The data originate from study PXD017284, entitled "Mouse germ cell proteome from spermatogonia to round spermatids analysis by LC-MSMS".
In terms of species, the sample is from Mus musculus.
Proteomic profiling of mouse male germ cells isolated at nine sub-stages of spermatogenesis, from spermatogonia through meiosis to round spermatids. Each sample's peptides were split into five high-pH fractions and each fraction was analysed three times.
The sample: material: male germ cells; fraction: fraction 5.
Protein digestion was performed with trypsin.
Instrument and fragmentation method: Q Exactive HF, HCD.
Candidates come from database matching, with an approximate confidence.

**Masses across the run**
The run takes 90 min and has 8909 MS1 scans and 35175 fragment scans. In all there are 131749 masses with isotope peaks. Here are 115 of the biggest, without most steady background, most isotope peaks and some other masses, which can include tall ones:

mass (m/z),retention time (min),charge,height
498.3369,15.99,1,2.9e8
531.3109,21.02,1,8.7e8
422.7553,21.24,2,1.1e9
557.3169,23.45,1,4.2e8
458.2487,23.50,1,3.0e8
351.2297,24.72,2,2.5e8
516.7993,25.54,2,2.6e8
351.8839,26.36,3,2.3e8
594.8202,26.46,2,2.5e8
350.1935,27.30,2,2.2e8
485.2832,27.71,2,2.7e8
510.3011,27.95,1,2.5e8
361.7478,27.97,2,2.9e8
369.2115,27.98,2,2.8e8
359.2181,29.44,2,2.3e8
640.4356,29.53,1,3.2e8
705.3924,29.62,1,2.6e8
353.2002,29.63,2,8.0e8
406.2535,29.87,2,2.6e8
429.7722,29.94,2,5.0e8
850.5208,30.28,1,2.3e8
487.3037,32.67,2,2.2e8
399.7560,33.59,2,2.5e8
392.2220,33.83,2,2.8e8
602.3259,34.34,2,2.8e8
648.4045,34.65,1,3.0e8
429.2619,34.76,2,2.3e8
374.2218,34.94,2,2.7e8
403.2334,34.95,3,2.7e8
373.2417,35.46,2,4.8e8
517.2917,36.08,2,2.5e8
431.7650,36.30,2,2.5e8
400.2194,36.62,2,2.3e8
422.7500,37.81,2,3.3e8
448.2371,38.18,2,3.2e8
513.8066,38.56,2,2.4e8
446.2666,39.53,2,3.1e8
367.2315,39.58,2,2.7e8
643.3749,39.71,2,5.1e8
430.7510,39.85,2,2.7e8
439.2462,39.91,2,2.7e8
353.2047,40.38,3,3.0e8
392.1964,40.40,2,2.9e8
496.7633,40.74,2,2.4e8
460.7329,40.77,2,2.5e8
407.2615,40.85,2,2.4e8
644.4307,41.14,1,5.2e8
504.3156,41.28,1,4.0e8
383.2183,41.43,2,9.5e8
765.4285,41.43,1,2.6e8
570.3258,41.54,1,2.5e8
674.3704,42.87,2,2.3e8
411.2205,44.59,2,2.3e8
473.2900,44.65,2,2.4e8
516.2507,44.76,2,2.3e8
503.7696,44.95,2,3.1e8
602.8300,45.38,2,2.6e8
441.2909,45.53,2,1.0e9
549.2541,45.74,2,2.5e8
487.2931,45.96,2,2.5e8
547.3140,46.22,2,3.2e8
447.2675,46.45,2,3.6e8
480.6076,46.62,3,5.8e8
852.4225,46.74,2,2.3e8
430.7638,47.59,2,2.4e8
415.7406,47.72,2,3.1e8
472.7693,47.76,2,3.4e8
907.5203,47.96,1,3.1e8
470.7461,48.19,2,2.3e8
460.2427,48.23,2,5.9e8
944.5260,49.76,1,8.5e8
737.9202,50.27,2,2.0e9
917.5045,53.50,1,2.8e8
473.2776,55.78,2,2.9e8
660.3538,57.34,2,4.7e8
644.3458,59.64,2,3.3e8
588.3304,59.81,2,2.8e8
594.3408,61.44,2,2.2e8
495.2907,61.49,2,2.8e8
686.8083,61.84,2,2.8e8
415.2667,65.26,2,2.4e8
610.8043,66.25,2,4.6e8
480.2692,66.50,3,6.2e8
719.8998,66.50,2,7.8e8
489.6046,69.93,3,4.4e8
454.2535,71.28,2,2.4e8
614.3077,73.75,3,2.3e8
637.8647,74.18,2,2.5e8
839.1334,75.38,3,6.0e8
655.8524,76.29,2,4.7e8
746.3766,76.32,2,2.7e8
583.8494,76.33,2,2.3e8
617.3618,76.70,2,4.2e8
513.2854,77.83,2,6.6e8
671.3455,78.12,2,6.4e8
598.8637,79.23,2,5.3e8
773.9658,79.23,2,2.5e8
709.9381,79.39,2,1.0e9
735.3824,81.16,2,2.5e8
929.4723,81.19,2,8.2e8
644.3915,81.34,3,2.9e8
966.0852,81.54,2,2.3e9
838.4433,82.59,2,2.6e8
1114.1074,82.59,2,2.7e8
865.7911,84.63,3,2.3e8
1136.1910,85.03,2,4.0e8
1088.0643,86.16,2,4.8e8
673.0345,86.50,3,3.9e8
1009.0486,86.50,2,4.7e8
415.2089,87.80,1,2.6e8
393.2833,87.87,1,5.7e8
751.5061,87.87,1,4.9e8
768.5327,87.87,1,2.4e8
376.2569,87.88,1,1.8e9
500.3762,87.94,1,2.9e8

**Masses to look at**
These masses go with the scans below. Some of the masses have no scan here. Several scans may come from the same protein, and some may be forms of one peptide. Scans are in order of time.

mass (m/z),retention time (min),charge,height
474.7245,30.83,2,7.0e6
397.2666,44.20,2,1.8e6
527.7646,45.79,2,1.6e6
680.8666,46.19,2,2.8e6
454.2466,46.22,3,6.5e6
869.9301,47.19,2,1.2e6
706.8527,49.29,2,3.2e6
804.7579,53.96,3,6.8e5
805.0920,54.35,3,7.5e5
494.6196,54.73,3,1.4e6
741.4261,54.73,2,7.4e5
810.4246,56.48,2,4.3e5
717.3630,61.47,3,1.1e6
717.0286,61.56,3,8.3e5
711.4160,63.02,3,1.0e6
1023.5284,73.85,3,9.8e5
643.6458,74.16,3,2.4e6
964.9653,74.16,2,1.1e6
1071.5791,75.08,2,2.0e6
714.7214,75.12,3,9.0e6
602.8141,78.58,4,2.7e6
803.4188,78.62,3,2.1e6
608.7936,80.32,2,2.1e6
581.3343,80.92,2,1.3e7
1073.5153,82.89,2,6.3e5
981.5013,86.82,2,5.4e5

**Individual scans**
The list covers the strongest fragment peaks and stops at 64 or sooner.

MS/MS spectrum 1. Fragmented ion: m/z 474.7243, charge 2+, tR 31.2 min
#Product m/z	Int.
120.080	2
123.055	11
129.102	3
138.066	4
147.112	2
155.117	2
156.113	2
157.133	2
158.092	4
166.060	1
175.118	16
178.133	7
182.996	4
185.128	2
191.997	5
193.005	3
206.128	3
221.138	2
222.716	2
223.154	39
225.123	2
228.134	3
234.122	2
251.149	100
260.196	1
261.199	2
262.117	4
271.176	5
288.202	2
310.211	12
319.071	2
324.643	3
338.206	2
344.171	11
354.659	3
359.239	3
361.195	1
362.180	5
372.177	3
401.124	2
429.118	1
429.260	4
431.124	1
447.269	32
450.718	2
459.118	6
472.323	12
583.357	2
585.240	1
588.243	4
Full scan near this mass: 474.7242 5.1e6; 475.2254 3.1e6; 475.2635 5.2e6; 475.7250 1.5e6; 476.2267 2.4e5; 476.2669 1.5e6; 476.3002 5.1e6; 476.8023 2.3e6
Assignment: unknown

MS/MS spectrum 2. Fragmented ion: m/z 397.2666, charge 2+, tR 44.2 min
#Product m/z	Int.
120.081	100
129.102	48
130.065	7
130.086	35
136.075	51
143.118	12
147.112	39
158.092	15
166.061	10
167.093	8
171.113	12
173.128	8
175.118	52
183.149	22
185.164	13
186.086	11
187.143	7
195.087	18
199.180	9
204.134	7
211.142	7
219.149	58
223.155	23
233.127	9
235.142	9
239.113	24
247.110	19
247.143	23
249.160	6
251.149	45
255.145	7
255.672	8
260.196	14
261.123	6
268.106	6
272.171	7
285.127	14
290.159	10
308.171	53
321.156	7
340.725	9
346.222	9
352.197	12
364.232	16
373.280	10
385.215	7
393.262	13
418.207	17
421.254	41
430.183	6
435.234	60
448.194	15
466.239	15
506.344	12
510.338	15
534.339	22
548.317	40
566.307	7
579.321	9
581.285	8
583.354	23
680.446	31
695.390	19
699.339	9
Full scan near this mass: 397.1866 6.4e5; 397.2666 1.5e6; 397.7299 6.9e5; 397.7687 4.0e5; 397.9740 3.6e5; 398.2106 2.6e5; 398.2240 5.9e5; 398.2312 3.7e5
Assignment: LGLHLLK (confident, 99%)
Labelled peaks: y1-H2O (129.102), y1-NH3 (130.086), a2 (143.118), y1 (147.112), b2 (171.113), y4^2 (255.672), y2 (260.196), y6^2 (340.725), y3 (373.280), a4 (393.262), b4 (421.254), a5 (506.344), y4 (510.338), b5 (534.339), y6 (680.446)

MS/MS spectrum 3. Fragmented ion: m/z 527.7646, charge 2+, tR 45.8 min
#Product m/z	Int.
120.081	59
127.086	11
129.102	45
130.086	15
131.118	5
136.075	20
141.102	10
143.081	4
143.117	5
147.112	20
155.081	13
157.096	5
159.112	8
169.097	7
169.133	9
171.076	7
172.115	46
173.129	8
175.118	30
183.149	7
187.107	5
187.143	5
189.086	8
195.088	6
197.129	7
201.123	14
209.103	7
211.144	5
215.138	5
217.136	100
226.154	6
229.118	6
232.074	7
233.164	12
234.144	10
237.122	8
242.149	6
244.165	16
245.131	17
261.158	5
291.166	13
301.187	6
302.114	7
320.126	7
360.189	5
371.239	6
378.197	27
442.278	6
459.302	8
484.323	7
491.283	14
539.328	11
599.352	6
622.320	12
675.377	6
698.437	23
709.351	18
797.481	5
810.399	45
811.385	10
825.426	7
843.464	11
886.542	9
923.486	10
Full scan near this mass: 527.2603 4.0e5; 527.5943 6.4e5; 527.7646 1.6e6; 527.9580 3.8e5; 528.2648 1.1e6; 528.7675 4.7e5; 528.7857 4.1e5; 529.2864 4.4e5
Assignment: MLTSMLSGSK (confident, 99%)
Labelled peaks: y1-H2O (129.102), y1-NH3 (130.086), y1 (147.112), a2 (217.136), y2 (234.144), b2 (245.131), y3 (291.166), int TSM-H2O (302.114), int TSM (320.126), y4-H2O (360.189), y4 (378.197), y5 (491.283), y6 (622.320), y7 (709.351), y8 (810.399), y9 (923.486)

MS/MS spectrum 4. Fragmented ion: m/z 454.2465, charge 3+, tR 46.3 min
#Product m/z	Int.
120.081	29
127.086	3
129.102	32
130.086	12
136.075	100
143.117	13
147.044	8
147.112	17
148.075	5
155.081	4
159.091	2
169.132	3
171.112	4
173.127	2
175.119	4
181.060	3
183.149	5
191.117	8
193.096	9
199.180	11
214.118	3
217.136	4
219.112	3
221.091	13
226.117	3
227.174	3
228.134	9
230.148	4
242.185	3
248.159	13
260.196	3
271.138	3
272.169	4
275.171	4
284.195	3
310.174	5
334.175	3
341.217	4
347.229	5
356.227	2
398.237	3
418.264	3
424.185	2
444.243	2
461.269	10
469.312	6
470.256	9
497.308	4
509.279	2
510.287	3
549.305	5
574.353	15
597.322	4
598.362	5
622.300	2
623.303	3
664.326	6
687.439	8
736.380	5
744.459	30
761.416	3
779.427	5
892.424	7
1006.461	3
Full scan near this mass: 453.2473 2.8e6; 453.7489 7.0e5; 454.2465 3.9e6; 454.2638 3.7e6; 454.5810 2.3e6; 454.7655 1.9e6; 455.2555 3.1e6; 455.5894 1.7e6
Assignment: IIKNPMDMGTIK (confident, 99%)
Labelled peaks: y1-H2O (129.102), y1-NH3 (130.086), y1 (147.112), b3-H2O^2 (169.132), a2 (199.180), b2 (227.174), y2-H2O (242.185), y2 (260.196), b5-NH3^2 (275.171), y4 (418.264), b4 (469.312), y5 (549.305), y6 (664.326), y8 (892.424), y9 (1006.461)

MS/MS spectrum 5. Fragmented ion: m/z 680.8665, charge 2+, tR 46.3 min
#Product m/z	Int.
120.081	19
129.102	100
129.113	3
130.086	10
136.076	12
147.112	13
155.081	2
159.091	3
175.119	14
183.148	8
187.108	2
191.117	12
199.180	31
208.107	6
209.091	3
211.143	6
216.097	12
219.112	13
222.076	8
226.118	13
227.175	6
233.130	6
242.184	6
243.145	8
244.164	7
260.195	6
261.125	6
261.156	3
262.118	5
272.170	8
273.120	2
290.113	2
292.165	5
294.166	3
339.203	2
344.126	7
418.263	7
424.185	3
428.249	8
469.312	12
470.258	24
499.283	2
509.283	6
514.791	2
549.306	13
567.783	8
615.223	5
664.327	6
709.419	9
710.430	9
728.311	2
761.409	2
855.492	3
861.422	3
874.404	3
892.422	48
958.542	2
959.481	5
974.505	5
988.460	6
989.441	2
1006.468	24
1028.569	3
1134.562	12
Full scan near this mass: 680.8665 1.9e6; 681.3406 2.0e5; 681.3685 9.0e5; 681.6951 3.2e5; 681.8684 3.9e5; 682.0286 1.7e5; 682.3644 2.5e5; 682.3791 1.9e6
The same neutral mass as scan 4, in a different charge state and at about the same time. The peaks in common include that scan's b4, y1, y2, y4, y5, y6, y8 and y9.
Assignment: IIKNPMDMGTIK (confident, 99%)
Labelled peaks: y1-H2O (129.102), y1-NH3 (130.086), y1 (147.112), a2 (199.180), b2 (227.175), y2-H2O (242.184), y2 (260.195), int PMD (344.126), y4 (418.263), b4 (469.312), y5 (549.306), y10^2 (567.783), y6 (664.327), y8-H2O (874.404), y8 (892.422), y9-H2O (988.460), y9-NH3 (989.441), y9 (1006.468), y10 (1134.562)

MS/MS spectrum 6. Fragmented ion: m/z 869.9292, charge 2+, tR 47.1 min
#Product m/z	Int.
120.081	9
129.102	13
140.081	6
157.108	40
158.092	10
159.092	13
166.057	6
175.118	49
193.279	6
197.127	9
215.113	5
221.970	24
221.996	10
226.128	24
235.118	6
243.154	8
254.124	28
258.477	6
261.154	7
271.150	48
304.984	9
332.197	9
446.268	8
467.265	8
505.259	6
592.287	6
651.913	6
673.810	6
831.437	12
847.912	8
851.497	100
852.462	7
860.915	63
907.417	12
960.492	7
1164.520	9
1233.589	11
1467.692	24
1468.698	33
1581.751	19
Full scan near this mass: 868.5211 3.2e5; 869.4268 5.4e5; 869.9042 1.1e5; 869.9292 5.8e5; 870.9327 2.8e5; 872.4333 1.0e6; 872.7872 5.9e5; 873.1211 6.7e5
Assignment: RNPHSWEAWQTLGR as its M+1 isotope (confident, 99%)
Labelled peaks: y1-H2O (157.108), y1-NH3 (158.092), immonium W (159.092), y1 (175.118), y2-NH3 (215.113), int PH (235.118), a2 (243.154), b2-NH3 (254.124), b2 (271.150), y4 (446.268), b4 (505.259), b5 (592.287), y7 (831.437), p-NH3^2 (860.915), b7 (907.417), y8 (960.492), b9 (1164.520), y10 (1233.589), y12 (1467.692), y12 iso1 (1468.698), y13 (1581.751)

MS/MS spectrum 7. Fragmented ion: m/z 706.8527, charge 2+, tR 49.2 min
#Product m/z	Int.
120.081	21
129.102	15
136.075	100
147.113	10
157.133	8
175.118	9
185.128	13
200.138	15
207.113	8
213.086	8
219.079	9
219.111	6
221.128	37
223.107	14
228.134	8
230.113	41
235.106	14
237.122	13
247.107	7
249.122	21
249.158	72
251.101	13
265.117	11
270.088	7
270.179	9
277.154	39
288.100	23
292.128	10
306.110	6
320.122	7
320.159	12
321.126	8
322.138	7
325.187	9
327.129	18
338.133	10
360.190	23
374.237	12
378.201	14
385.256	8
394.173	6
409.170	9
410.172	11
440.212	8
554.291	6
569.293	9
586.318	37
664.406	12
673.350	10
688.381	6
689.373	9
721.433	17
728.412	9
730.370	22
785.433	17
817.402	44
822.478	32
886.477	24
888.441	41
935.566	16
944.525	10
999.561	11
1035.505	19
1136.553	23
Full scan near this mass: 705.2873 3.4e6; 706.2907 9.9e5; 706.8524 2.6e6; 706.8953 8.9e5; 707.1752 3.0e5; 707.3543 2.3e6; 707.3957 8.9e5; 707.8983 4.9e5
Assignment: LYTFASGSPDNIK (confident, 99%)
Labelled peaks: immonium F (120.081), y1-H2O (129.102), immonium Y (136.075), y1 (147.113), int NI-CO (200.138), int PD (213.086), int FA (219.111), int TF-CO (221.128), int NI (228.134), int YT-CO (237.122), int YT-H2O (247.107), int TF (249.122), a2 (249.158), int YT (265.117), b2 (277.154), int TFA (320.159), int PDN (327.129), b3-H2O (360.190), y3 (374.237), b3 (378.201), int PDNI (440.212), y5-NH3 (569.293), y5 (586.318), y6 (673.350), y7 (730.370), y8 (817.402), y9 (888.441), y10 (1035.505), y11 (1136.553)

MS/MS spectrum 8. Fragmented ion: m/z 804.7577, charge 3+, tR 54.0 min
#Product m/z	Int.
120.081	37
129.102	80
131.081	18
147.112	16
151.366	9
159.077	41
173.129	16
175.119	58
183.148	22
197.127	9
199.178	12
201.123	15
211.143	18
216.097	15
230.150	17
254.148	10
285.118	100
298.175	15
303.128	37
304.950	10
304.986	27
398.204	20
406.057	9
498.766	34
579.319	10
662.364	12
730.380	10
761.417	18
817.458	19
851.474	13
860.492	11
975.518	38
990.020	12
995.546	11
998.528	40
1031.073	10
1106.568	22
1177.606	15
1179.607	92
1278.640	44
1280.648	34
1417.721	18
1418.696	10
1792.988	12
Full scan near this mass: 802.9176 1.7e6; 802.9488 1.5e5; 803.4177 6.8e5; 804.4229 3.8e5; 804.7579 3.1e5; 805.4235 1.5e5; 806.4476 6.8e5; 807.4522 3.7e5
Assignment: SAGSIPLSPLAHTPSPPATAASPQR as its M+1 isotope (fairly confident, 90%)
Labelled peaks: a2 (131.081), b2 (159.077), int SI-CO (173.129), y1 (175.119), int IP-CO (183.148), int SI (201.123), int IP (211.143), b3 (216.097), b4-H2O (285.118), int SIP (298.175), b4 (303.128), b5-H2O (398.204), y7 (730.380), y20-NH3^2 (990.020), y20^2 (998.528), y12 (1179.607), y13 (1280.648), y14 (1417.721)

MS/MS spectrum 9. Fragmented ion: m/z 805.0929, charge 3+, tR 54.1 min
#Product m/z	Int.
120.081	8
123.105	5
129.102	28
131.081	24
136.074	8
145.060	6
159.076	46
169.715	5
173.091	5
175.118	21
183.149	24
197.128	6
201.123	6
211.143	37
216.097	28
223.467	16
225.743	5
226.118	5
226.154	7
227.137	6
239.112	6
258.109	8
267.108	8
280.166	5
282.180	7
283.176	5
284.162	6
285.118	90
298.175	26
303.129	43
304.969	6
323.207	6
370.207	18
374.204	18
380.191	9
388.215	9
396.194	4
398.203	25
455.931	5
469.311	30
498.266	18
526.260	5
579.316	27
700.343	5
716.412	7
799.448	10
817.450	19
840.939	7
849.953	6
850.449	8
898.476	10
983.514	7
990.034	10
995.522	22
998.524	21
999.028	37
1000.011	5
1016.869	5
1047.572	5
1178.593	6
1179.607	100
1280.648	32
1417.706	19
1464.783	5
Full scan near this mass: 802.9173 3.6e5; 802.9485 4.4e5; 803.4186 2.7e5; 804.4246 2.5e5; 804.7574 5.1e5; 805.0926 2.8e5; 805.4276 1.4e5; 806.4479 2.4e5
Assignment: SAGSIPLSPLAHTPSPPATAASPQR as its M+2 isotope (fairly confident, 90%)
Labelled peaks: a2 (131.081), int GS (145.060), b2 (159.076), int AT (173.091), y1 (175.118), int IP-CO (183.149), int SI (201.123), int IP (211.143), b3 (216.097), int PQ (226.118), int HT (239.112), int SIP-H2O (280.166), int PLA (282.180), b4-H2O (285.118), int SIP (298.175), b4 (303.129), b5-H2O (398.203), y10^2 (498.266), y17-H2O^2 (840.939), y17^2 (849.953), y17^2 iso1 (850.449), y9 (898.476), y10 (995.522), y20^2 (998.524), y20^2 iso1 (999.028), y12 (1179.607), y13 (1280.648), y14 (1417.706)

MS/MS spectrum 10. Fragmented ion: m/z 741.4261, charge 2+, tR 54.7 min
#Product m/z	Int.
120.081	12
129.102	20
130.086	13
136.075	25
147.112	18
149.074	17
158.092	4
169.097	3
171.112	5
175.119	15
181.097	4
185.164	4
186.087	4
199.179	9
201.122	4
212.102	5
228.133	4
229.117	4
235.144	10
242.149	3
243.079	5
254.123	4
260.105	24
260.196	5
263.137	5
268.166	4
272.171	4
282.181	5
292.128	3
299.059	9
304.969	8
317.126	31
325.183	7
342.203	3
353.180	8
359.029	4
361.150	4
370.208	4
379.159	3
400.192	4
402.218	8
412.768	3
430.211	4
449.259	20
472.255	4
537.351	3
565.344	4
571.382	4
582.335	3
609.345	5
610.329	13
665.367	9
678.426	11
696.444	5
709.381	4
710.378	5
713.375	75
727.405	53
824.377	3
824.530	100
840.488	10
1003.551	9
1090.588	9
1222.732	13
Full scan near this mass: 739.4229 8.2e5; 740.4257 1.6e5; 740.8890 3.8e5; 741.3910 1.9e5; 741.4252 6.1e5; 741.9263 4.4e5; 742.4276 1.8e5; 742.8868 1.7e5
Assignment: MQGILDPRPTIIK (confident, 99%)
Labelled peaks: y1-H2O (129.102), y1-NH3 (130.086), y1 (147.112), b2-NH3 (243.079), b2 (260.105), y2 (260.196), b3 (317.126), int ILD (342.203), a4 (402.218), y7^2 (412.768), b4 (430.211), int PRPTI (565.344), y5 (571.382), int PRPTII (678.426), y7 (824.530)

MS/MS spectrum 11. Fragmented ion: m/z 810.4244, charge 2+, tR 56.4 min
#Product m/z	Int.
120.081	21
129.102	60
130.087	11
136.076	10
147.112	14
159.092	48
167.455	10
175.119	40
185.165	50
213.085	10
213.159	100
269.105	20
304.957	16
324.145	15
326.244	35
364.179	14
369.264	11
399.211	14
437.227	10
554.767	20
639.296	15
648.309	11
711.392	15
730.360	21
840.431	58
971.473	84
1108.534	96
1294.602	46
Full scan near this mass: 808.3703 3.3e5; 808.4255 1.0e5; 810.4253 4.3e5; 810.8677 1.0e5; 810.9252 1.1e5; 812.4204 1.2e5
Assignment: VLLWHMEQAIHSR (confident, 99%)
Labelled peaks: immonium W (159.092), y1 (175.119), a2 (185.165), b2 (213.159), int HM (269.105), int WH (324.145), b3 (326.244), y3 (399.211), int LWH (437.227), y9^2 (554.767), y10-NH3^2 (639.296), y6 (711.392), y7 (840.431), y8 (971.473), y9 (1108.534), y10 (1294.602)

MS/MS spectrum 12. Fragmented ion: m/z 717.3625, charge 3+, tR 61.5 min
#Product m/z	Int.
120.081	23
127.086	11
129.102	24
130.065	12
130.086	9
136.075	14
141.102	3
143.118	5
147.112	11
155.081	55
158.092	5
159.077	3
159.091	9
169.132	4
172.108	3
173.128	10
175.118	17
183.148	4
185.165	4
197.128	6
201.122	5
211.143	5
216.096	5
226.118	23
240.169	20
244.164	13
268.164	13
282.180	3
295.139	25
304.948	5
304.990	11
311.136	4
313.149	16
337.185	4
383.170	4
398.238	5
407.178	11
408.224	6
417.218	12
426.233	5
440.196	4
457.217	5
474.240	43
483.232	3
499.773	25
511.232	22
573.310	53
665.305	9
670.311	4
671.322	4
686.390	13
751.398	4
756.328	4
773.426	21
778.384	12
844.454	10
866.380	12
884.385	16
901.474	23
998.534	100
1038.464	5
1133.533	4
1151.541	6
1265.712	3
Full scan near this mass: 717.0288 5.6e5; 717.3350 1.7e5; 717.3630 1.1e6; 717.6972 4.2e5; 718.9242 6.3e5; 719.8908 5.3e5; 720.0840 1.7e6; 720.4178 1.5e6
Assignment: QSGTPPGMGAPGIPGASIVGGAGGR as its M+1 isotope (confident, 99%)
Labelled peaks: int PG-CO (127.086), int PG (155.081), y1-NH3 (158.092), int GT (159.077), int SI-CO (173.128), y1 (175.118), int IP-CO (183.148), int SI (201.122), int IP (211.143), b2 (216.096), int GAP (226.118), int PGI (268.164), int PGAS (313.149), int PPGM (383.170), y5 (417.218), int PGASI (426.233), int PPGMG (440.196), y6-NH3 (457.217), y6 (474.240), y12^2 (499.773), int PPGMGA (511.232), y7 (573.310), y8 (686.390), b8 (756.328), y9 (773.426), y10 (844.454), b10-H2O (866.380), b10 (884.385), y11 (901.474), y12 (998.534), b12 (1038.464), b13-H2O (1133.533), b13 (1151.541), y15 (1265.712)

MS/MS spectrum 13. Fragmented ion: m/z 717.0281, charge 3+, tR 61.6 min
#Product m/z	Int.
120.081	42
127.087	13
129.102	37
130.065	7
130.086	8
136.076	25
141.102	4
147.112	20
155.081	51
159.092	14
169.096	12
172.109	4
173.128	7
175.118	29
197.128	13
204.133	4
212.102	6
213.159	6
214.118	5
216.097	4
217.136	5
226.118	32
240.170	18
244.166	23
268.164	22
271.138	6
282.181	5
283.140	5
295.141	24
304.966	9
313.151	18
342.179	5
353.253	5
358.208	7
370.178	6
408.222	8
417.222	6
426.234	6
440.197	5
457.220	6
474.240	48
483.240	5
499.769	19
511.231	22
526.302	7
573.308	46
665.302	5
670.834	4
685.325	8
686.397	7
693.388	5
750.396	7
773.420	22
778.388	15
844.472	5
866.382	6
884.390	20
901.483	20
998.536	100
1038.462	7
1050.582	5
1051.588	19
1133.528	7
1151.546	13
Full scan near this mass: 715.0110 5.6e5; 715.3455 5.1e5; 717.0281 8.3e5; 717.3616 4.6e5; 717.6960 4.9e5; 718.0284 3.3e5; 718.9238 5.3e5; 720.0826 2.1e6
Assignment: QSGTPPGMGAPGIPGASIVGGAGGR (confident, 99%)
Labelled peaks: y1 (175.118), int VGG (214.118), b2 (216.097), int GAP (226.118), int PGI (268.164), int GAPG (283.140), int PGAS (313.151), y5 (417.222), int PGASI (426.234), int PPGMG (440.197), y6 (474.240), y12^2 (499.769), int PPGMGA (511.231), y7 (573.308), y8 (686.397), y9 (773.420), b10-H2O (866.382), b10 (884.390), y11 (901.483), y12 (998.536), b12 (1038.462), b13-H2O (1133.528), b13 (1151.546)

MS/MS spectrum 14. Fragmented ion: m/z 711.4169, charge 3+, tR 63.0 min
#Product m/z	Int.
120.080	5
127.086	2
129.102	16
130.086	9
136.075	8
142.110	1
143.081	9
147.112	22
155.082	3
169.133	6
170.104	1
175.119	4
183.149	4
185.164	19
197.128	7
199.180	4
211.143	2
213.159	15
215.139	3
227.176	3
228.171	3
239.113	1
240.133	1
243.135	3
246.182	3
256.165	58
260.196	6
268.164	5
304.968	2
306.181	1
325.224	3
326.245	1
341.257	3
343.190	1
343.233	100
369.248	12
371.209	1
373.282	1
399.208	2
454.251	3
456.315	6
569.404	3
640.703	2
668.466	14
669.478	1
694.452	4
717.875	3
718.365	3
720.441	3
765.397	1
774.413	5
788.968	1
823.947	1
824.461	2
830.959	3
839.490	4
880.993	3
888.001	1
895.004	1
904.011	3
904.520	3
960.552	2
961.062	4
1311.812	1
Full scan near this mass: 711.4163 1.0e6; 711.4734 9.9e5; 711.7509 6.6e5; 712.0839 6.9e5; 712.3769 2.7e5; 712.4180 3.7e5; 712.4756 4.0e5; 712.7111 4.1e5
Assignment: VLLETHQSELRPGSVLLLK (confident, 99%)
Labelled peaks: y1-H2O (129.102), y1-NH3 (130.086), y1 (147.112), a2 (185.164), b2 (213.159), y2 (260.196), b3 (326.245), y3 (373.282), y17^3 (640.703), y13^2 (720.441), b14-H2O^2 (765.397), b14^2 (774.413), y14^2 (788.968), b15^2 (823.947), y15-NH3^2 (830.959), y15^2 (839.490), y16-H2O^2 (895.004), y16^2 (904.011), y16^2 iso1 (904.520), y17^2 (960.552), y17^2 iso1 (961.062), y12 (1311.812)

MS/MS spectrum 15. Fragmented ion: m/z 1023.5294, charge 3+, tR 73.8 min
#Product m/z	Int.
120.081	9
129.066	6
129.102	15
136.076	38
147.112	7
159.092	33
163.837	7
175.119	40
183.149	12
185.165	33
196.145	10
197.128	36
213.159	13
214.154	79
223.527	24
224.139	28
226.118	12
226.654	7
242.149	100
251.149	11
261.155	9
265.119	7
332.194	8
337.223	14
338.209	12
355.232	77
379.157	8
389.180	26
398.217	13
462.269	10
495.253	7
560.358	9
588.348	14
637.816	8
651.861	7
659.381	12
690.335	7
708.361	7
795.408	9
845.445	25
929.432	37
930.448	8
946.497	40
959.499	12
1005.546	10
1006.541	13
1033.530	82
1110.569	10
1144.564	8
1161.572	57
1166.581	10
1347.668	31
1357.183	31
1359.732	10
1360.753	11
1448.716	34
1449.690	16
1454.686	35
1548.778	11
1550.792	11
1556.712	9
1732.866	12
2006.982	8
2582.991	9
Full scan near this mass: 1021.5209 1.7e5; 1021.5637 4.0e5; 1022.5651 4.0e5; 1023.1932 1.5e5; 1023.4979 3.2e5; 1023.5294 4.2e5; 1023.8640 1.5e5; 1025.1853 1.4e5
Assignment: QLLPLSSSVHSSVGQVTWQSTGEASNLVR as its M+1 isotope (fairly confident, 90%)
Labelled peaks: immonium W (159.092), y1 (175.119), int LV-CO (185.165), int LV (213.159), a2 (214.154), b2-H2O (224.139), b2 (242.149), b3-H2O (337.223), b3-NH3 (338.209), b3 (355.232), y5 (588.348), y6 (659.381), y8 (845.445), y9 (946.497), y10 (1033.530), y11-NH3 (1144.564), y12 (1347.668), y26^2 (1357.183), y13 (1448.716), y16 (1732.866)

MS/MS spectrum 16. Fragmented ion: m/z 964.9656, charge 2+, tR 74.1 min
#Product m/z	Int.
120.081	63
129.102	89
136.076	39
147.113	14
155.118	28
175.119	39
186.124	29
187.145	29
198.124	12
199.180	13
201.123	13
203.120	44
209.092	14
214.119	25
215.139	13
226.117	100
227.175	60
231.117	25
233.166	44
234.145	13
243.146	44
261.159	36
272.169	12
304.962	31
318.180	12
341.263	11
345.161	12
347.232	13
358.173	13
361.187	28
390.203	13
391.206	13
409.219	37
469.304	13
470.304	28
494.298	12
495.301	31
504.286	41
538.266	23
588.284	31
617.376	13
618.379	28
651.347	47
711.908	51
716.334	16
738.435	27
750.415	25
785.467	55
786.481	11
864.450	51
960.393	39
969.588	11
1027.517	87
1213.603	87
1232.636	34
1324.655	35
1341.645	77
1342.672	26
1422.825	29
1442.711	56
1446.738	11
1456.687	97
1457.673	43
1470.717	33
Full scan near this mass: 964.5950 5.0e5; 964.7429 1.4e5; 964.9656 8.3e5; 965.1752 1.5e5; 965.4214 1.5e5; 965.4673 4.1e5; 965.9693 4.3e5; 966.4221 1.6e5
Assignment: VMNKDQWYNVLEFSR (confident, 99%)
Labelled peaks: immonium F (120.081), immonium Y (136.076), y1 (175.119), a2 (203.120), b2 (231.117), b3 (345.161), int NKD (358.173), int LEF (390.203), y3-H2O (391.206), y3 (409.219), y4 (538.266), b5 (588.284), y5 (651.347), b6 (716.334), y6 (750.415), y7 (864.450), y8 (1027.517), y9 (1213.603), y10 (1341.645), y11 (1456.687)

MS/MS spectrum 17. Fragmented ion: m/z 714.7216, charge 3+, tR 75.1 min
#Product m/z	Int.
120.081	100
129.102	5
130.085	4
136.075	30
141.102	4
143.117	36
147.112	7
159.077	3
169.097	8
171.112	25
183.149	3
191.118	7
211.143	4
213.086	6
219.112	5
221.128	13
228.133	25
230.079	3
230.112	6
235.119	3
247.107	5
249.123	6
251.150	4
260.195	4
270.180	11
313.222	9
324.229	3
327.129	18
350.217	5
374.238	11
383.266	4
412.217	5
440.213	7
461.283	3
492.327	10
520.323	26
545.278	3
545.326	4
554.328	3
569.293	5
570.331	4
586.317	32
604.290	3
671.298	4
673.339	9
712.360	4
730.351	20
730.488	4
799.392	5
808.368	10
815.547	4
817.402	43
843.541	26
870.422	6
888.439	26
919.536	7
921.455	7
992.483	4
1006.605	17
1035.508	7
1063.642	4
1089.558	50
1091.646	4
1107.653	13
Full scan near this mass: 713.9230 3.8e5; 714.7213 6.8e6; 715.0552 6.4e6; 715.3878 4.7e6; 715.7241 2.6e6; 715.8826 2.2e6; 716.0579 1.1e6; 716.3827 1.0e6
Compared with scan 7, the neutral mass is about 729.45 Da heavier. Recurring here: that scan's y1, y3, y5, y8, y9 and y10. Shifted by that mass: scan 7's b2 to 1006.605 (b9 here), b3 to 1107.653 (b10 here).
Assignment: AVVLHPLLYTFASGSPDNIK (confident, 99%)
Labelled peaks: immonium F (120.081), y1-H2O (129.102), y1-NH3 (130.085), immonium Y (136.075), a2 (143.117), y1 (147.112), int AS (159.077), b2 (171.112), int PL-CO (183.149), int FA-CO (191.118), int PL (211.143), int PD (213.086), int FA (219.112), int TF-CO (221.128), int NI (228.133), int HP (235.119), int TF (249.123), int LH (251.150), y2 (260.195), b3 (270.180), int PLL (324.229), int PDN (327.129), int VLH (350.217), y3 (374.238), b4 (383.266), int PDNI (440.213), int LHPL (461.283), a5 (492.327), b5 (520.323), b10-H2O^2 (545.326), b10^2 (554.328), y5-NH3 (569.293), y5 (586.317), y7-H2O (712.360), y8-H2O (799.392), a8 (815.547), y8 (817.402), b8 (843.541), y9-H2O (870.422), y9 (888.439), b9 (1006.605), y10 (1035.508), b10 (1107.653)

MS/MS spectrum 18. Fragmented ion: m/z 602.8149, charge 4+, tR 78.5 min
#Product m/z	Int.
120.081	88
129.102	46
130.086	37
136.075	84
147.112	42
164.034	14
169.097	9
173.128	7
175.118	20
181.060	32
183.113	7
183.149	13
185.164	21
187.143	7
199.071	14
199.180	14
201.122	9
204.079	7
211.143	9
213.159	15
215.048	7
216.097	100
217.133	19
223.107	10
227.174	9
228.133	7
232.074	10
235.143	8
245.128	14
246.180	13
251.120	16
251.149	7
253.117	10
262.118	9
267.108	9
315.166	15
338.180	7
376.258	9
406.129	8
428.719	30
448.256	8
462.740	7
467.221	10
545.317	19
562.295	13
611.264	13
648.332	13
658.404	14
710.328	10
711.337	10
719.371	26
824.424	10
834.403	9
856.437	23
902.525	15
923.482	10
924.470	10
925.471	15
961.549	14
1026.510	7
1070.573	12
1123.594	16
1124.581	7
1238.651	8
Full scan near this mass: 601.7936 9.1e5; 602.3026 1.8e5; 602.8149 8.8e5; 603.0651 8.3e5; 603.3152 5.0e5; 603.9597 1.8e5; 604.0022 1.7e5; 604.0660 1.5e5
Assignment: SQVLLSLHEMFPAVHAAEMAVK (fairly confident, 90%)
Labelled peaks: immonium F (120.081), y1-H2O (129.102), y1-NH3 (130.086), y1 (147.112), int PA (169.097), int LS-CO (173.128), int LS-H2O (183.113), int VL-CO (185.164), b2-NH3 (199.071), int LL-CO (199.180), int LS (201.122), int VL (213.159), b2 (216.097), int FP-CO (217.133), int LL (227.174), int QV (228.133), int FP (245.128), y2 (246.180), int LH (251.149), int HE (267.108), b3 (315.166), int SLH (338.180), y8^2 (428.719), y4 (448.256), int SLHE (467.221), y11^2 (562.295), y6 (648.332), y7 (719.371), y15^2 (834.403), y8 (856.437), y11 (1123.594)

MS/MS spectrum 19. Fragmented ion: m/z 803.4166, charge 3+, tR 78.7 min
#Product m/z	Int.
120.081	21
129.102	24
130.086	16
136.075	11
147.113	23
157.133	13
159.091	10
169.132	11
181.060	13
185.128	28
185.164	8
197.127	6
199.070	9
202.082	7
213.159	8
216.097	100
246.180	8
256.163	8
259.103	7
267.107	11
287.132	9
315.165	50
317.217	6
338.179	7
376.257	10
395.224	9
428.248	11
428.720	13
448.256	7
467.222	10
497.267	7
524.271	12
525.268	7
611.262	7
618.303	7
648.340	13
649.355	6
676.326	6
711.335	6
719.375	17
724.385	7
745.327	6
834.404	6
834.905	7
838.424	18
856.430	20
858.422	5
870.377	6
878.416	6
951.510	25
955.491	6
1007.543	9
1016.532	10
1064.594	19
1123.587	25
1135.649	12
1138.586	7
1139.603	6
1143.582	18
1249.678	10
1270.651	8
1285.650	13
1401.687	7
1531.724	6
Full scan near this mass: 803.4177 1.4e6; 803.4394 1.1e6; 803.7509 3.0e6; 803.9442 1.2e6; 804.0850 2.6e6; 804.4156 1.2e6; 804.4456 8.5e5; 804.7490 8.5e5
Same neutral mass as scan 18, at another charge and at about the same time. The peaks in common include scan 18's y2, y4, y6, y7, y8, y8^2, y11 and y15^2.
Assignment: SQVLLSLHEMFPAVHAAEMAVK (confident, 99%)
Labelled peaks: immonium F (120.081), y1-H2O (129.102), y1-NH3 (130.086), y1 (147.113), int VL-CO (185.164), b2-NH3 (199.070), int VL (213.159), b2 (216.097), y2 (246.180), int HE (267.107), b3 (315.165), y3 (317.217), int SLH (338.179), b4 (428.248), y8^2 (428.720), y4 (448.256), int SLHE (467.222), y6 (648.340), y7 (719.375), y15^2 (834.404), y15^2 iso1 (834.905), y8-H2O (838.424), y8 (856.430), y9 (955.491), b9 (1007.543), y11 (1123.587), b10 (1138.586), y12 (1270.651), b11 (1285.650), y13 (1401.687)

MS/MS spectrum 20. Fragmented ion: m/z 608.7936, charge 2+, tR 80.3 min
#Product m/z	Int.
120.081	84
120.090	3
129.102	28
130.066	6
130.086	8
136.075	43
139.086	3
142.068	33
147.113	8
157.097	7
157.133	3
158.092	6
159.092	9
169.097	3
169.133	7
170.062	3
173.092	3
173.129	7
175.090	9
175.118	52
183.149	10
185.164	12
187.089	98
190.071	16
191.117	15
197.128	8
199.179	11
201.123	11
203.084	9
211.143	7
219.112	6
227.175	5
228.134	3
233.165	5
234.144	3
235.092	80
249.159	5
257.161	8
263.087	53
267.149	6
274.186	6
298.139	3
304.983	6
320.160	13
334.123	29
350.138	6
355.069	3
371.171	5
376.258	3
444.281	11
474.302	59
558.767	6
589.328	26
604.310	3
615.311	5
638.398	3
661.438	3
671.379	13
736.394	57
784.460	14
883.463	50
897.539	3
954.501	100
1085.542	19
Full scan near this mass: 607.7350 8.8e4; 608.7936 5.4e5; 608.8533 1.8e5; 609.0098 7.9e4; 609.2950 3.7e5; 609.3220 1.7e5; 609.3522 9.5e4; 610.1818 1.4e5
Assignment: MMAFFDSLVR (confident, 99%)
Labelled peaks: immonium F (120.081), y1-NH3 (158.092), int SL-CO (173.129), int MA-CO (175.090), y1 (175.118), int AF-CO (191.117), int SL (201.123), int MA (203.084), int AF (219.112), a2 (235.092), y2-NH3 (257.161), b2 (263.087), y2 (274.186), b3 (334.123), y4 (474.302), y5 (589.328), y6 (736.394), y7 (883.463), y8 (954.501), y9 (1085.542)

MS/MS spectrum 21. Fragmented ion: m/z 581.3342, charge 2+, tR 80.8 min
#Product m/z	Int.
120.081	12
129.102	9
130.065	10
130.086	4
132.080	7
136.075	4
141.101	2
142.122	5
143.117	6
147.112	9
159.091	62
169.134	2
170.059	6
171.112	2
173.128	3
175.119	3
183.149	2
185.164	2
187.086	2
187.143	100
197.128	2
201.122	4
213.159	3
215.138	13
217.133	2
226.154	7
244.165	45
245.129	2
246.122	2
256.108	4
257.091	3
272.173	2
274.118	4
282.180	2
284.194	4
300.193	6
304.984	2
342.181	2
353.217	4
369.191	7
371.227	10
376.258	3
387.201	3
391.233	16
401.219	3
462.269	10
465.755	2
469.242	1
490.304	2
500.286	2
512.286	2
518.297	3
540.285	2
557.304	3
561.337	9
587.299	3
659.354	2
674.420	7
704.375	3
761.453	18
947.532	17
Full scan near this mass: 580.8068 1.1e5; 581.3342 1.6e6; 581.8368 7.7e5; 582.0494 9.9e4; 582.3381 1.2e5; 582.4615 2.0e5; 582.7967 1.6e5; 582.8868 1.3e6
Assignment: TLWSLVAFPK (confident, 99%)
Labelled peaks: immonium F (120.081), y1-H2O (129.102), y1-NH3 (130.086), int VA-CO (143.117), y1 (147.112), immonium W (159.091), int VA (171.112), int SL-CO (173.128), int LV-CO (185.164), a2 (187.143), b2-H2O (197.128), int SL (201.122), int LV (213.159), b2 (215.138), int FP-CO (217.133), y2-H2O (226.154), y2 (244.165), int FP (245.129), int WS-CO (246.122), int WS-H2O (256.108), int WS (274.118), int SLV-H2O (282.180), int LVA (284.194), int SLV (300.193), int LWS-H2O (369.191), int SLVA (371.227), int LWS (387.201), y3 (391.233), b3 (401.219), y4 (462.269), y8-NH3^2 (465.755), int LWSL (500.286), y5 (561.337), y6 (674.420), y7 (761.453), y8 (947.532)

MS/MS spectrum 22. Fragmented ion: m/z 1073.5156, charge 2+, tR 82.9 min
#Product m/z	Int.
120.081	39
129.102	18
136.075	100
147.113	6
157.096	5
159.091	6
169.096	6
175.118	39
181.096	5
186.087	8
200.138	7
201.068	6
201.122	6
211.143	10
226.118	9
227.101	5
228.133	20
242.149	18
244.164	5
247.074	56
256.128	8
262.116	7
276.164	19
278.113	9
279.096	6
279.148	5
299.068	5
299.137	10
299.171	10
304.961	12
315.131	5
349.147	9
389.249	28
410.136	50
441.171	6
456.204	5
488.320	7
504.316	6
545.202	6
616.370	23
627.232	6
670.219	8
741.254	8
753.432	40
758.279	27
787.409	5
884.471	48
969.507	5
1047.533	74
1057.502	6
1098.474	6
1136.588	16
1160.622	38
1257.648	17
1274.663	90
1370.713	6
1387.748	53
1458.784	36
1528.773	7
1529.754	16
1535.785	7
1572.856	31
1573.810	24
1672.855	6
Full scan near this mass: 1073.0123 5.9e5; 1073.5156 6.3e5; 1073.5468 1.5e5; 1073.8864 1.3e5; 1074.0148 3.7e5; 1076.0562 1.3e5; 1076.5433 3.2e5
Assignment: MDYYNALNLYMHQVLTR as its M+1 isotope (confident, 99%)
Labelled peaks: immonium Y (136.075), y1 (175.118), int NA (186.087), int LN-CO (200.138), int LN (228.133), b2 (247.074), y2 (276.164), int YN (278.113), int DY (279.096), int NAL (299.171), int YNA (349.147), y3 (389.249), b3 (410.136), int YYN (441.171), y4 (488.320), y5 (616.370), b5-NH3 (670.219), b6-NH3 (741.254), y6 (753.432), b6 (758.279), y7 (884.471), y8 (1047.533), y9 (1160.622), y10-NH3 (1257.648), y10 (1274.663), y11-NH3 (1370.713), y11 (1387.748), y12 (1458.784)

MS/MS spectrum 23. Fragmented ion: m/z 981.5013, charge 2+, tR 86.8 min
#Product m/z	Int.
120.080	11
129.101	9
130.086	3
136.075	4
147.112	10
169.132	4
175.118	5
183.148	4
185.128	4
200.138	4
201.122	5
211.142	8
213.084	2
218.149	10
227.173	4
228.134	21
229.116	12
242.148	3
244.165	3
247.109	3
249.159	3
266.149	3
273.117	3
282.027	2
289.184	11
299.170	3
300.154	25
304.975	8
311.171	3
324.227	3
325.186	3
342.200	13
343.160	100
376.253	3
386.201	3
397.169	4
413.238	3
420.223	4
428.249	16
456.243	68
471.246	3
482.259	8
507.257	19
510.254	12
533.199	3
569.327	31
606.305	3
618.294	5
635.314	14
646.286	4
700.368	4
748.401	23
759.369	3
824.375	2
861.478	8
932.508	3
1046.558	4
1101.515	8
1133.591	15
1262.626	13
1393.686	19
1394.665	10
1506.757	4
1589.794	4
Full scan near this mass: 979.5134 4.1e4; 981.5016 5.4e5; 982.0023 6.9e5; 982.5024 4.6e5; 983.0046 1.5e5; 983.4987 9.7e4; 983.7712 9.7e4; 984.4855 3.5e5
Assignment: (carb)-ALDLLMESNAIIQSMAAK (fairly confident, 90%)
Labelled peaks: y1-H2O (129.101), y1-NH3 (130.086), y1 (147.112), int AI (185.128), a2 (200.138), y2-NH3 (201.122), y2 (218.149), int LL (227.173), b2 (228.134), int LD (229.116), int IQ (242.148), int SNA (273.117), y3 (289.184), int NAI (299.170), int LDL (342.200), b3 (343.160), int SNAI (386.201), y4 (420.223), a4 (428.249), b4 (456.243), y5 (507.257), b5 (569.327), y6-NH3 (618.294), y6 (635.314), b6 (700.368), y7 (748.401), y8 (861.478), y9 (932.508), y10 (1046.558), b10 (1101.515), y11 (1133.591), y12 (1262.626), y13 (1393.686), y14 (1506.757)

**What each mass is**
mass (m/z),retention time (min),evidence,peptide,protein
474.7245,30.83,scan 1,unassigned,-
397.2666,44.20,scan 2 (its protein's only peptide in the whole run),LGLHLLK,Pex6 (rests on one peptide)
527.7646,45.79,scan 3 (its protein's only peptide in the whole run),MLTSMLSGSK,Trub1 (rests on one peptide)
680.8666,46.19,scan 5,IIKNPMDMGTIK,Brd3
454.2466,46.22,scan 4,IIKNPMDMGTIK,Brd3
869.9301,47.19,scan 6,RNPHSWEAWQTLGR as its M+1 isotope,Ttc33
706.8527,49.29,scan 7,LYTFASGSPDNIK,Plrg1
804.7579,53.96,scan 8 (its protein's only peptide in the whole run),SAGSIPLSPLAHTPSPPATAASPQR as its M+1 isotope,Mast2 (rests on one peptide)
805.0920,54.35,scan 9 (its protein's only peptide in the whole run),SAGSIPLSPLAHTPSPPATAASPQR as its M+2 isotope,Mast2 (rests on one peptide)
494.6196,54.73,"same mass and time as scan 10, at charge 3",MQGILDPRPTIIK,Gphn
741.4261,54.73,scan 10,MQGILDPRPTIIK,Gphn
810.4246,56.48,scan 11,VLLWHMEQAIHSR,Dcaf5
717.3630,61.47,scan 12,QSGTPPGMGAPGIPGASIVGGAGGR as its M+1 isotope,Relch
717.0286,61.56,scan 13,QSGTPPGMGAPGIPGASIVGGAGGR,Relch
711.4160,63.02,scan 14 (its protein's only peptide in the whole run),VLLETHQSELRPGSVLLLK,Hrob (rests on one peptide)
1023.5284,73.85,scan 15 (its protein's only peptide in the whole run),QLLPLSSSVHSSVGQVTWQSTGEASNLVR as its M+1 isotope,Mast2 (rests on one peptide)
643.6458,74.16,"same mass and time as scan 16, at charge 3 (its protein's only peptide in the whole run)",VMNKDQWYNVLEFSR,Dcun1d5 (rests on one peptide)
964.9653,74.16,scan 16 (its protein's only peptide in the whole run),VMNKDQWYNVLEFSR,Dcun1d5 (rests on one peptide)
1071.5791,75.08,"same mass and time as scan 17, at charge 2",AVVLHPLLYTFASGSPDNIK,Plrg1
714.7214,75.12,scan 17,AVVLHPLLYTFASGSPDNIK,Plrg1
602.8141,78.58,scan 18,SQVLLSLHEMFPAVHAAEMAVK,Ttc33
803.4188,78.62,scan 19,SQVLLSLHEMFPAVHAAEMAVK,Ttc33
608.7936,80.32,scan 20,MMAFFDSLVR,Dcaf5
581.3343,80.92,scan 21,TLWSLVAFPK,Cul5
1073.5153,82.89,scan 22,MDYYNALNLYMHQVLTR as its M+1 isotope,Fbxo21
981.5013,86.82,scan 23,(carb)-ALDLLMESNAIIQSMAAK,Gcat

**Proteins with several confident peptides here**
- Scans 6, 18 and 19: 2 peptides of Tetratricopeptide repeat protein 33 (Ttc33, Q9D6K7). These scans cover residues 100-135 of its 262 residues.
- Scans 7 and 17: 2 peptides of Pleiotropic regulator 1 (Plrg1, Q922V4). These scans cover residues 376-395 of its 513 residues.
- Scans 8, 9 and 15: 2 peptides of Microtubule-associated serine/threonine-protein kinase 2 (Mast2, Q60592). These scans cover residues 51-79 and 1275-1299 of its 1734 residues.
- Scans 11 and 20: 2 peptides of DDB1- and CUL4-associated factor 5 (Dcaf5, Q80T85). These scans cover residues 78-90 and 415-424 of its 946 residues.